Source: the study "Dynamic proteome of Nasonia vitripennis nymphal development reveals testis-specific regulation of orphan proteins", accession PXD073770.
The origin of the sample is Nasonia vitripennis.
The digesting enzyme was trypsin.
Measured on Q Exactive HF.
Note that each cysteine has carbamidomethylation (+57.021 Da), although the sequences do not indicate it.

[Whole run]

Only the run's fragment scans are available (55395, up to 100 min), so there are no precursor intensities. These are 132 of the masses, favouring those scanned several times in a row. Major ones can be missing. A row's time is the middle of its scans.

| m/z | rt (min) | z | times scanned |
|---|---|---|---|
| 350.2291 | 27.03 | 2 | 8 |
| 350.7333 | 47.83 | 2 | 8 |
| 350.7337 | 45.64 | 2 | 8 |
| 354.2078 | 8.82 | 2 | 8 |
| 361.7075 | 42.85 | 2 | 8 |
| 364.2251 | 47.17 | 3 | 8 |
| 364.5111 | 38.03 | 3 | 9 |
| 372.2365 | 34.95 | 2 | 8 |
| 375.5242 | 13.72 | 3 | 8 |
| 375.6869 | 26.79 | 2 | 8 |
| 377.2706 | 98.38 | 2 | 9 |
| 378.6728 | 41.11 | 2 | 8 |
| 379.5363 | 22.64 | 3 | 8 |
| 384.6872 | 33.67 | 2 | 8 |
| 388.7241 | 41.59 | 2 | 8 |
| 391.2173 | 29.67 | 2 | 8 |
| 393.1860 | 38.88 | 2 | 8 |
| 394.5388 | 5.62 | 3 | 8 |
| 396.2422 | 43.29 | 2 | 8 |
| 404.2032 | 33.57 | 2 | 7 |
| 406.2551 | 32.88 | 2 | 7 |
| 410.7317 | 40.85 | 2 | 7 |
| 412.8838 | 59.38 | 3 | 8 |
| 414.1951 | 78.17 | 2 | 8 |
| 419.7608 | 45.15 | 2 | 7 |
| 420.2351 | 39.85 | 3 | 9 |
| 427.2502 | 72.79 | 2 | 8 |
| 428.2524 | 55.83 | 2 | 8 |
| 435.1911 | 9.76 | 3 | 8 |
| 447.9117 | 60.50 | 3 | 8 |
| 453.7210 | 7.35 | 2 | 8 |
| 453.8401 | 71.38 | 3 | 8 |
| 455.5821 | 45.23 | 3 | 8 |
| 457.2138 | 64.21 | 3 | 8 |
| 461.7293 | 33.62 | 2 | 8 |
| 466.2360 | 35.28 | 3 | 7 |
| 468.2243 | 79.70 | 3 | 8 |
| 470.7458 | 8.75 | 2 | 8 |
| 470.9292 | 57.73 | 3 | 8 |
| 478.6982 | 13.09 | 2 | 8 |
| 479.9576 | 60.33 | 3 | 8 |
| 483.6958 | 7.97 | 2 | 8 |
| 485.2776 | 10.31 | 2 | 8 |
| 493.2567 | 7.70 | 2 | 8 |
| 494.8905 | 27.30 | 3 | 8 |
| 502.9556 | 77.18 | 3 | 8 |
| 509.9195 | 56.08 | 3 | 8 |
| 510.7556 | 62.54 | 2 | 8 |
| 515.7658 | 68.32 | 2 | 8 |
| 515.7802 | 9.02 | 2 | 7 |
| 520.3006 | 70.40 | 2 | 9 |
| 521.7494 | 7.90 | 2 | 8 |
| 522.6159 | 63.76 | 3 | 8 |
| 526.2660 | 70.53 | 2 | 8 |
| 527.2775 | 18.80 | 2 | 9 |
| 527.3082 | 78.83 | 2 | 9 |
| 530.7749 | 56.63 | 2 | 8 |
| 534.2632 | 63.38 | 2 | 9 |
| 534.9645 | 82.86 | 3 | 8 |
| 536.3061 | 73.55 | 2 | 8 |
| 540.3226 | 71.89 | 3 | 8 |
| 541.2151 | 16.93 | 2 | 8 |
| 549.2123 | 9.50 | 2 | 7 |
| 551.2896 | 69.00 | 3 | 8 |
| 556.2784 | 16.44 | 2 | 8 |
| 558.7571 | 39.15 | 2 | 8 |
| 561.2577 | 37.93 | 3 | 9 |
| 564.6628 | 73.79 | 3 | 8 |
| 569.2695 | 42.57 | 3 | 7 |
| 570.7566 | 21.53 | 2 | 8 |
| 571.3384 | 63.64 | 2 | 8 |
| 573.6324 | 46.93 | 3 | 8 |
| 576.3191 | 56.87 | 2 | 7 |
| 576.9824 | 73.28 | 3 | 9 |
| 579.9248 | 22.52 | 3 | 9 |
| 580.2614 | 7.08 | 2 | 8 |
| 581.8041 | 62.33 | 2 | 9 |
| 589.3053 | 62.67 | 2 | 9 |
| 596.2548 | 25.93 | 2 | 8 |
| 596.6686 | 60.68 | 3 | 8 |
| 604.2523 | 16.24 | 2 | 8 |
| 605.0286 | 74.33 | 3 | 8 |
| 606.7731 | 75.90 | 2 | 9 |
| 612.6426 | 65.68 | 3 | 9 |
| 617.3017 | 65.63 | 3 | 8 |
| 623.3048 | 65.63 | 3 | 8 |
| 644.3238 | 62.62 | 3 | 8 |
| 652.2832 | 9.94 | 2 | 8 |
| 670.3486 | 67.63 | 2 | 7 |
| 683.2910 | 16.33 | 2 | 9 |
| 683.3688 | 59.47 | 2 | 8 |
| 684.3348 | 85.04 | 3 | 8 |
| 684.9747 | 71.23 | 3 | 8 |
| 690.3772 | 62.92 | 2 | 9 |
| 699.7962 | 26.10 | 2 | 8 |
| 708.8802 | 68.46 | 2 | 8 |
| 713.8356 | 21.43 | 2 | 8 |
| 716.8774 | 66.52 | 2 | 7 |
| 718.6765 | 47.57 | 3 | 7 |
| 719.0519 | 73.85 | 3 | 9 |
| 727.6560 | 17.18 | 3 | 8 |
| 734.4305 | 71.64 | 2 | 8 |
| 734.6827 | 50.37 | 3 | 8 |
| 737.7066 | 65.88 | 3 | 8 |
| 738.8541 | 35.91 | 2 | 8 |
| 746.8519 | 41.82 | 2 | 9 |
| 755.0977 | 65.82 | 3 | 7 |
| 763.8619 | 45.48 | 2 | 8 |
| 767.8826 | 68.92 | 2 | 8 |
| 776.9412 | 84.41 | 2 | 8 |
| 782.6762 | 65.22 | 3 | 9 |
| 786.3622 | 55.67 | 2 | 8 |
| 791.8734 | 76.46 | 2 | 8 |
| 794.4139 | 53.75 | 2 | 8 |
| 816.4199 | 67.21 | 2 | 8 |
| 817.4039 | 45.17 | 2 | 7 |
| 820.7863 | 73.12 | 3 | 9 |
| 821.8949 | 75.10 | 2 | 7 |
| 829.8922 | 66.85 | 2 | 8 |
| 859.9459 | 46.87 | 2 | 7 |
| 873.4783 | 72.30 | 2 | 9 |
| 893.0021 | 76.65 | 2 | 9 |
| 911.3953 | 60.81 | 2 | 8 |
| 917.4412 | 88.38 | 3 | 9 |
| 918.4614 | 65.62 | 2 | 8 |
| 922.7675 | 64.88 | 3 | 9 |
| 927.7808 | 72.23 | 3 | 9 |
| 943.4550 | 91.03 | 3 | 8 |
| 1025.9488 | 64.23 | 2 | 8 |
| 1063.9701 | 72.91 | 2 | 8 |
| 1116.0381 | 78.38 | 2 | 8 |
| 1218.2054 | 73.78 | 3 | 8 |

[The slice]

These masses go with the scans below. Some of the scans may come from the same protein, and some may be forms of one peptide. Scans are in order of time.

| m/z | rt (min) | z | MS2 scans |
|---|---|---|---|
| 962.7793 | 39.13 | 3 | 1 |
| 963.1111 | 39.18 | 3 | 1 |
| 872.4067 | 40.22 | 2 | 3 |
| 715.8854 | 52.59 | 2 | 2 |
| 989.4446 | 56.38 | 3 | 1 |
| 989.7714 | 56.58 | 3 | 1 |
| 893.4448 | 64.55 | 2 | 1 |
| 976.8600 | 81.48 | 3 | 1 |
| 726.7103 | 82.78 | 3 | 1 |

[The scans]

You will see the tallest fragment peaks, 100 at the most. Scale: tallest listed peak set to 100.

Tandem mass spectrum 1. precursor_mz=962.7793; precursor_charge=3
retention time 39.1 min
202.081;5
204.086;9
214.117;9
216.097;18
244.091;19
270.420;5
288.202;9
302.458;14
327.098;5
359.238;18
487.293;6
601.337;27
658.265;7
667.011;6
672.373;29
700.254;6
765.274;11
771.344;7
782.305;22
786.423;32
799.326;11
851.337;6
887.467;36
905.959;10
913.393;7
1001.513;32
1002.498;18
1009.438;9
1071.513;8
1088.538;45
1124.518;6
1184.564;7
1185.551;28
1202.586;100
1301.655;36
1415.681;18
Likeliest peptide: NENGNGNVNLNDNTNVNSNTNANQALR via the M+1 peak
P(correct): 0.95
From: Uncharacterized protein (100123094, A0A7M7GFD3)
Peaks accounted for: NS internal (202.081), NV internal (214.117), a2 (216.097), b2 (244.091), y2 (288.202), y3 (359.238), y4 (487.293), y5 (601.337), y6 (672.373), b7 (700.254), b8-NH3 (782.305), y7 (786.423), b8 (799.326), y8 (887.467), b9 (913.393), y9 (1001.513), b10-NH3 (1009.438), y10-NH3 (1071.513), y10 (1088.538), y11-H2O (1184.564), y11-NH3 (1185.551), y11 (1202.586), y12 (1301.655), y13 (1415.681)

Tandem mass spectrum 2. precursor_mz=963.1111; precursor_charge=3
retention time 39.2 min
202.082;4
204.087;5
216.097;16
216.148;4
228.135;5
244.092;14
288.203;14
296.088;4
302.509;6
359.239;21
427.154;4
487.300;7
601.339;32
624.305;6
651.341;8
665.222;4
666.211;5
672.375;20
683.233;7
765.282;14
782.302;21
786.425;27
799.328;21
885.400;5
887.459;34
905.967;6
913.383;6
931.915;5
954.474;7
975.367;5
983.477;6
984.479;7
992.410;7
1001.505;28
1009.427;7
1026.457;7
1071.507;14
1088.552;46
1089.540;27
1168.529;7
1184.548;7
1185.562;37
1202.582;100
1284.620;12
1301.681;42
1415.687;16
Likeliest peptide: NENGNGNVNLNDNTNVNSNTNANQALR via the M+2 peak
P(correct): 0.95
From: Uncharacterized protein (100123094, A0A7M7GFD3)
Peaks accounted for: NS internal (202.082), a2 (216.097), NL internal (228.135), b2 (244.092), y2 (288.203), y3 (359.239), y4 (487.300), y5 (601.339), y12++ (651.341), y6 (672.375), b7-NH3 (683.233), b8-NH3 (782.302), y7 (786.425), b8 (799.328), y8 (887.459), b9 (913.383), y9-NH3 (984.479), y9 (1001.505), b10-NH3 (1009.427), b10 (1026.457), y10-NH3 (1071.507), y10 (1088.552), y11-NH3 (1185.562), y11 (1202.582), y12-NH3 (1284.620), y12 (1301.681), y13 (1415.687)

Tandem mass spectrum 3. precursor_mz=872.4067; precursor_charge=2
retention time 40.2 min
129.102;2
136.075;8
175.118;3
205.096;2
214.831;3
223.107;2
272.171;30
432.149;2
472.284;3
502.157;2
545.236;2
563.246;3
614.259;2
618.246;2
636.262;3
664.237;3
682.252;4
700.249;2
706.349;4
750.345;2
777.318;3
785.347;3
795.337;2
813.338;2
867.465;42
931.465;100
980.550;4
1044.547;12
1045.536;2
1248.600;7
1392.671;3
Likeliest peptide: YSTGSGM[Oxidation]IPQSM[Oxidation]SIPR
P(correct): 0.99
From: Uncharacterized protein (100123094, A0A7M7GFD3)
Peaks accounted for: immonium Y (136.075), y1 (175.118), a2 (223.107), y2 (272.171), y4 (472.284), b7-CH4SO (636.262), b7-H2O (682.252), b7 (700.249), y6 (706.349), a8 (785.347), b8-H2O (795.337), b8 (813.338), y8-CH4SO (867.465), y8 (931.465), y9-CH4SO (980.550), y9 (1044.547), y11 (1248.600), y13 (1392.671)

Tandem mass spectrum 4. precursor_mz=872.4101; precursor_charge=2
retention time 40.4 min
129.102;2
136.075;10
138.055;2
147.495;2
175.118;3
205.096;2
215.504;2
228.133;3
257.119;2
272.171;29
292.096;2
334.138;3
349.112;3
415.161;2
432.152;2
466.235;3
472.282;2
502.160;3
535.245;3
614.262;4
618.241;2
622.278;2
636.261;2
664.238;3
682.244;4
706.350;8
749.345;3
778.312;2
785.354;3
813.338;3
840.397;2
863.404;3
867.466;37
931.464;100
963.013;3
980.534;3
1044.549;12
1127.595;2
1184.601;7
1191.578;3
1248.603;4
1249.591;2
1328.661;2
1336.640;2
Same precursor as scan 3 and at about the same time. The peaks in common include that scan's b8, y1, y2, y4, y6, y8, y9 and y11.
Likeliest peptide: YSTGSGM[Oxidation]IPQSM[Oxidation]SIPR
P(correct): 0.99
From: Uncharacterized protein (100123094, A0A7M7GFD3)
Peaks accounted for: immonium Y (136.075), y1 (175.118), y2 (272.171), SGM[Oxidation] internal (292.096), b3-H2O (334.138), y8++ (466.235), y4 (472.282), b7-CH4SO (636.261), b7-H2O (682.244), y6 (706.350), b8-CH4SO (749.345), b8 (813.338), precursor-CH4SO++ (840.397), precursor-H2O++ (863.404), y8-CH4SO (867.466), y8 (931.464), y9 (1044.549), y11-CH4SO (1184.601), y10 (1191.578), y11 (1248.603), y13-CH4SO (1328.661)

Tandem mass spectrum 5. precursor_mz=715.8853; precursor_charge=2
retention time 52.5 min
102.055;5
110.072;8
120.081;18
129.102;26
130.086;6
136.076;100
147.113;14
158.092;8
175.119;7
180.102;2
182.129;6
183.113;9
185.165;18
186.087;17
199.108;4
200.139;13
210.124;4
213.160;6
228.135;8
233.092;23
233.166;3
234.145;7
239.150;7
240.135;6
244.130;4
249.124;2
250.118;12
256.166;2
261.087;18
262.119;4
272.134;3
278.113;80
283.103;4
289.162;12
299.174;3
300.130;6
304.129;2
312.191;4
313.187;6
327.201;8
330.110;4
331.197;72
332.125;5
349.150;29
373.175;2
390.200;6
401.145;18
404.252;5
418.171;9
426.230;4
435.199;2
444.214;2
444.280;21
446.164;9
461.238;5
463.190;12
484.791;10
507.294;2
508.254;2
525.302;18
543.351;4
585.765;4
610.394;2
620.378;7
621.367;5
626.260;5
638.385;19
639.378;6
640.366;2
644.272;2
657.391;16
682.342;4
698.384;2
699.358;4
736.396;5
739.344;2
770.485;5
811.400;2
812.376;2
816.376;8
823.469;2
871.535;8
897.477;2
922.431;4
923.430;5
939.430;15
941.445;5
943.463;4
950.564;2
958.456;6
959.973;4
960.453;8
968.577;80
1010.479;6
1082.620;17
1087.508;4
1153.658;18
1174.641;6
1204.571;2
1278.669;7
Likeliest peptide: YNANPTINVLPSK
P(correct): 0.99
From: Uncharacterized protein (100123094, A0A7M7GFD3)
Peaks accounted for: y1-H2O (129.102), y1-NH3 (130.086), immonium Y (136.076), y1 (147.113), NA-CO internal (158.092), VL-CO internal (185.165), NA internal (186.087), PT internal (199.108), IN-CO internal (200.139), VL internal (213.160), IN internal (228.135), y2 (234.145), a2 (250.118), b2-NH3 (261.087), b2 (278.113), NAN internal (300.130), PTI internal (312.191), y3-H2O (313.187), INV internal (327.201), y3 (331.197), b3-NH3 (332.125), b3 (349.150), a4 (435.199), y4 (444.280), b4-NH3 (446.164), b4 (463.190), y9++ (484.791), PTINV internal (525.302), y5 (543.351), PTINVL internal (638.385), y6-H2O (639.378), y6-NH3 (640.366), b6-NH3 (644.272), y6 (657.391), y7 (770.485), y8 (871.535), y9-H2O (950.564), y9 (968.577), y10 (1082.620), y11 (1153.658)

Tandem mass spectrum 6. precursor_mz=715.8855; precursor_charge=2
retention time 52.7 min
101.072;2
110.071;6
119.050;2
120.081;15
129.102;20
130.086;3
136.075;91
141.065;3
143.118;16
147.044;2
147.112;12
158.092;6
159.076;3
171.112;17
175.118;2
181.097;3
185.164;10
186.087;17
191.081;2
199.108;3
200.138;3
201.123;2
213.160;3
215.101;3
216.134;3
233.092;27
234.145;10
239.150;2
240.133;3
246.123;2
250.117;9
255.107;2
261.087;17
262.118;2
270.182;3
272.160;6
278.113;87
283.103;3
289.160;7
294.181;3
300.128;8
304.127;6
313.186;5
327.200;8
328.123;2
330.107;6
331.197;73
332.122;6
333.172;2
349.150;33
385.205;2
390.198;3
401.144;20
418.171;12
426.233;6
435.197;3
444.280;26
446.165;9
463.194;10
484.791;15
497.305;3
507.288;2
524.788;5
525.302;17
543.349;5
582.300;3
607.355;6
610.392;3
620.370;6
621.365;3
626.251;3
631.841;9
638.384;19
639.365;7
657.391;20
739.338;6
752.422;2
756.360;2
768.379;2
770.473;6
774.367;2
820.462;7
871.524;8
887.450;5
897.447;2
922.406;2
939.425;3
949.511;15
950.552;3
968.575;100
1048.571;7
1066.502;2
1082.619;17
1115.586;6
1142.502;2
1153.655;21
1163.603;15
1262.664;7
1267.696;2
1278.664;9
Same precursor as scan 5 and at about the same time. The peaks in common include scan 5's y5, y6, y7, y8, y9, y9++, y10 and y11.
Likeliest peptide: YNANPTINVLPSK
P(correct): 0.99
From: Uncharacterized protein (100123094, A0A7M7GFD3)
Peaks accounted for: y1-H2O (129.102), y1-NH3 (130.086), immonium Y (136.075), y1 (147.112), NA-CO internal (158.092), PT-CO internal (171.112), PT-H2O internal (181.097), VL-CO internal (185.164), NA internal (186.087), PT internal (199.108), VL internal (213.160), y2-H2O (216.134), y2 (234.145), a2 (250.117), b2-NH3 (261.087), b2 (278.113), NAN internal (300.128), y3-H2O (313.186), INV internal (327.200), y3 (331.197), b3-NH3 (332.122), b3 (349.150), NPTI internal (426.233), a4 (435.197), y4 (444.280), b4-NH3 (446.165), b4 (463.194), y9++ (484.791), PTINV internal (525.302), y5 (543.349), PTINVL internal (638.384), y6 (657.391), b7-H2O (756.360), y7 (770.473), y8 (871.524), y9 (968.575), y10 (1082.619), y11 (1153.655), y12 (1267.696)

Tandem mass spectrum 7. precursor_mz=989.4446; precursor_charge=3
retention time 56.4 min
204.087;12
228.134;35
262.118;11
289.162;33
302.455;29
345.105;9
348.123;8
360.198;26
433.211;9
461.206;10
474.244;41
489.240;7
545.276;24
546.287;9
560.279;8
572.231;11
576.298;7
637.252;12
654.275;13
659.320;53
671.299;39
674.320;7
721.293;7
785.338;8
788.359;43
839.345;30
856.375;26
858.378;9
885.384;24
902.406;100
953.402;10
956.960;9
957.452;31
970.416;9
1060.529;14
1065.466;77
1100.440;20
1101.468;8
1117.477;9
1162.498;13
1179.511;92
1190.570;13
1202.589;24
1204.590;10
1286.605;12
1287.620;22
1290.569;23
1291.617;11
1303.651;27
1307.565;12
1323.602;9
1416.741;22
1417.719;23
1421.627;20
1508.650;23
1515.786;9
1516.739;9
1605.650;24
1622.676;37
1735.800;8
Likeliest peptide: NIDDNVNANFNINSNQNYNENANANR
P(correct): 0.90
From: Uncharacterized protein (100123094, A0A7M7GFD3)
Peaks accounted for: b2 (228.134), NF internal (262.118), y2 (289.162), DDN internal (345.105), y3 (360.198), y4 (474.244), y5 (545.276), b5 (572.231), b6-NH3 (654.275), y6 (659.320), b6 (671.299), b7 (785.338), y7 (788.359), b8-NH3 (839.345), b8 (856.375), y8-NH3 (885.384), y8 (902.406), b9-NH3 (953.402), b9 (970.416), y9 (1065.466), b10 (1117.477), y10-NH3 (1162.498), y10 (1179.511), y11 (1307.565), y12 (1421.627), y13 (1508.650), y14-NH3 (1605.650), y14 (1622.676), y15 (1735.800)

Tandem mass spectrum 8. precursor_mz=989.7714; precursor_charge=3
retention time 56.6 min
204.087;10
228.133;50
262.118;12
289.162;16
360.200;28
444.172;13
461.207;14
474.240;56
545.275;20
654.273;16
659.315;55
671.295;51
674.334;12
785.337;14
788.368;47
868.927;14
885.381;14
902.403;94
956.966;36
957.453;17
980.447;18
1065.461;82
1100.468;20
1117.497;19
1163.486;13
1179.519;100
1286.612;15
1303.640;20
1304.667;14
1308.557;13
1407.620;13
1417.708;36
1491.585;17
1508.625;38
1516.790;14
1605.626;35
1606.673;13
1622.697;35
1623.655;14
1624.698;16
Likeliest peptide: NIDDNVNANFNINSNQNYNENANANR via the M+1 peak
P(correct): 0.70
Also possible: NIDDNVNANFNIN[Deamidated]SNQNYNENANANR 0.15
From: Uncharacterized protein (100123094, A0A7M7GFD3)
Peaks accounted for under the best match: b2 (228.133), NF internal (262.118), y2 (289.162), y3 (360.200), DDNV internal (444.172), y4 (474.240), y5 (545.275), b6-NH3 (654.273), y6 (659.315), b6 (671.295), b7 (785.337), y7 (788.368), y8-NH3 (885.381), y8 (902.403), y9 (1065.461), b10-NH3 (1100.468), b10 (1117.497), y10 (1179.519), y13 (1508.625), y14 (1622.697)

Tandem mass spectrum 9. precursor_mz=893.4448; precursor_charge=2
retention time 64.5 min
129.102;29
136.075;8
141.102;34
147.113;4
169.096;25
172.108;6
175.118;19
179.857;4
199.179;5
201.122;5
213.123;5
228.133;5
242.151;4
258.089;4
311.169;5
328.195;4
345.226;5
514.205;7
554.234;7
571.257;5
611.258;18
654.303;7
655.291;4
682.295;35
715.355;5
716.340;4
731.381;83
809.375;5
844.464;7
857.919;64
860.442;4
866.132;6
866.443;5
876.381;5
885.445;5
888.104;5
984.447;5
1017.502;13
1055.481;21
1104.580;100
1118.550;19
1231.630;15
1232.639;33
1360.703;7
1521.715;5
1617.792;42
Likeliest peptide: APPCQQPYLPPFASGR
P(correct): 0.99
From: Uncharacterized protein (100123094, A0A7M7GFD3)
Peaks accounted for: immonium Y (136.075), a2 (141.102), b2 (169.096), y1 (175.118), PC internal (258.089), PCQQ internal (514.205), b5 (554.234), PPCQQ internal (611.258), a6 (654.303), b6 (682.295), y7 (731.381), y8 (844.464), y15++ (857.919), y10 (1104.580), y11 (1232.639), y12 (1360.703), y14 (1617.792)

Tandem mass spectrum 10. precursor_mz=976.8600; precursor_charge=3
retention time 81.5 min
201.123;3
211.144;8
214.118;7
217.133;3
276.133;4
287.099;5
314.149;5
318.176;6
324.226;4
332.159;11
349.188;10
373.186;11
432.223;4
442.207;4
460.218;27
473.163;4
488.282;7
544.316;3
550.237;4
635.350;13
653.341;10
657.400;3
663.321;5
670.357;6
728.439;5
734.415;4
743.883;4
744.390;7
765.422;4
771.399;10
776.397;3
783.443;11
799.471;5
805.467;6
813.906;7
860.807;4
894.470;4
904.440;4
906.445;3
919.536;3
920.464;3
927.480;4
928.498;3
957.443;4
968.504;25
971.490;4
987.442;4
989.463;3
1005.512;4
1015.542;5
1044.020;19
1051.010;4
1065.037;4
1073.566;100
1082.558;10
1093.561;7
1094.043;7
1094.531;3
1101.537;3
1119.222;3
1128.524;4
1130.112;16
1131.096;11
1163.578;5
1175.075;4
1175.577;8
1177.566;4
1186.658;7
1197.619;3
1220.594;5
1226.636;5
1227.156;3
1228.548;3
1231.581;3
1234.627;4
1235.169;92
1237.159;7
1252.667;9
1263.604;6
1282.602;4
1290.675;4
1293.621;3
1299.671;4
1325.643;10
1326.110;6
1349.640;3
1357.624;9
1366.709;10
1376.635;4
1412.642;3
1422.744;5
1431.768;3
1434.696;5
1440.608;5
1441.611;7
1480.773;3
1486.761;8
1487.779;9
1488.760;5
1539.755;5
Likeliest peptide: SPFQPLLPIPSTYYSSQPRPLSPISR
P(correct): 0.90
From: Uncharacterized protein (100123094, A0A7M7GFD3)
Peaks accounted for: LS internal (201.123), PL internal (211.144), FQ internal (276.133), b3-H2O (314.149), PLL internal (324.226), b3 (332.159), PFQ internal (373.186), a4 (432.223), b4-H2O (442.207), b4 (460.218), b6-NH3 (653.341), b6 (670.357), y13++ (744.390), b7-H2O (765.422), b7 (783.443), y17++ (968.504), y19-NH3++ (1065.037), y19++ (1073.566), y20++ (1130.112), y21++ (1186.658), y22++ (1235.169), y23-NH3++ (1290.675), y13 (1487.779)

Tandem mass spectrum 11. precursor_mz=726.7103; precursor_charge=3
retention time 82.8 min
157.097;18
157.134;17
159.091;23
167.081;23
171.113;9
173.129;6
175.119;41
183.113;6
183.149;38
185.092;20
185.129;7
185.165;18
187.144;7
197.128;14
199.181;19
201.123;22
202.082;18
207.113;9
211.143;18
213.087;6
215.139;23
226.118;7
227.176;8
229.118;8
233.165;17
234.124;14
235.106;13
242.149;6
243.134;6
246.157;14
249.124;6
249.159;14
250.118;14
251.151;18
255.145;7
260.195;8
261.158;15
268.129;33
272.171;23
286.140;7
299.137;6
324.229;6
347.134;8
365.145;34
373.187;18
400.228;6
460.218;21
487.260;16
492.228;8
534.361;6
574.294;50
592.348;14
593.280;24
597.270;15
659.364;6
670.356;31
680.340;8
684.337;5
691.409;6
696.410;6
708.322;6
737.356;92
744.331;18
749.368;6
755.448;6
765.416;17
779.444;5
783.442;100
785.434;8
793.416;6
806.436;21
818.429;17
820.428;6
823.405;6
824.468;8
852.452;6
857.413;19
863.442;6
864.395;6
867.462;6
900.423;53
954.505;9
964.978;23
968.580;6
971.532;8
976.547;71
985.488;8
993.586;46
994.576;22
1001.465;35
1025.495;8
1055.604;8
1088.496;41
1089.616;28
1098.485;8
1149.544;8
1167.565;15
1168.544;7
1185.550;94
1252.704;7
Compared with scan 10, the neutral mass is about 750.45 Da lighter. Shared peaks include scan 10's b4, b6 and b7. Moved by the same mass, divided by the ion's charge: that scan's y17++ to 593.280 (y10++ here).
Likeliest peptide: SPFQPLLPIPSTYYSSQPR
P(correct): 0.99
From: Uncharacterized protein (100123094, A0A7M7GFD3)
Peaks accounted for: a2 (157.097), b2-H2O (167.081), y1 (175.119), PL-CO internal (183.149), b2 (185.092), LL-CO internal (199.181), PL internal (211.143), QP internal (226.118), LL internal (227.176), y2-NH3 (255.145), PST-H2O internal (268.129), y2 (272.171), PST internal (286.140), PLL internal (324.229), PFQ internal (373.187), y3 (400.228), b4 (460.218), y4 (487.260), y8-H2O++ (492.228), PLLPI internal (534.361), y5 (574.294), y10++ (593.280), b6 (670.356), PFQPLL internal (696.410), y6 (737.356), a7 (755.448), b7 (783.442), y7 (900.423), b9-NH3 (976.547), b9 (993.586), y8 (1001.465), y9 (1088.496), y10 (1185.550)

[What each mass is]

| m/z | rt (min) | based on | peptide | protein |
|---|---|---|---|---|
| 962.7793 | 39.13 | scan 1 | NENGNGNVNLNDNTNVNSNTNANQALR via the M+1 peak | Uncharacterized protein (A0A7M7GFD3) |
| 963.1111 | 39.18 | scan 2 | NENGNGNVNLNDNTNVNSNTNANQALR via the M+2 peak | Uncharacterized protein (A0A7M7GFD3) |
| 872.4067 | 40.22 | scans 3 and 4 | YSTGSGM[Oxidation]IPQSM[Oxidation]SIPR | Uncharacterized protein (A0A7M7GFD3) |
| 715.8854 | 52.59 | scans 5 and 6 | YNANPTINVLPSK | Uncharacterized protein (A0A7M7GFD3) |
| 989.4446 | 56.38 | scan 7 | NIDDNVNANFNINSNQNYNENANANR | Uncharacterized protein (A0A7M7GFD3) |
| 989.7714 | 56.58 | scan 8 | NIDDNVNANFNINSNQNYNENANANR via the M+1 peak (uncertain) | Uncharacterized protein (A0A7M7GFD3) |
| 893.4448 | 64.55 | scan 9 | APPCQQPYLPPFASGR | Uncharacterized protein (A0A7M7GFD3) |
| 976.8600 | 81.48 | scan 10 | SPFQPLLPIPSTYYSSQPRPLSPISR | Uncharacterized protein (A0A7M7GFD3) |
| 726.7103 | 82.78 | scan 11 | SPFQPLLPIPSTYYSSQPR | Uncharacterized protein (A0A7M7GFD3) |

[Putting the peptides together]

- Scans 1, 2, 3, 4, 5, 6, 7, 8, 9, 10 and 11: 7 peptides of Uncharacterized protein (100123094, A0A7M7GFD3). These scans cover residues 28-151 of its 304 residues.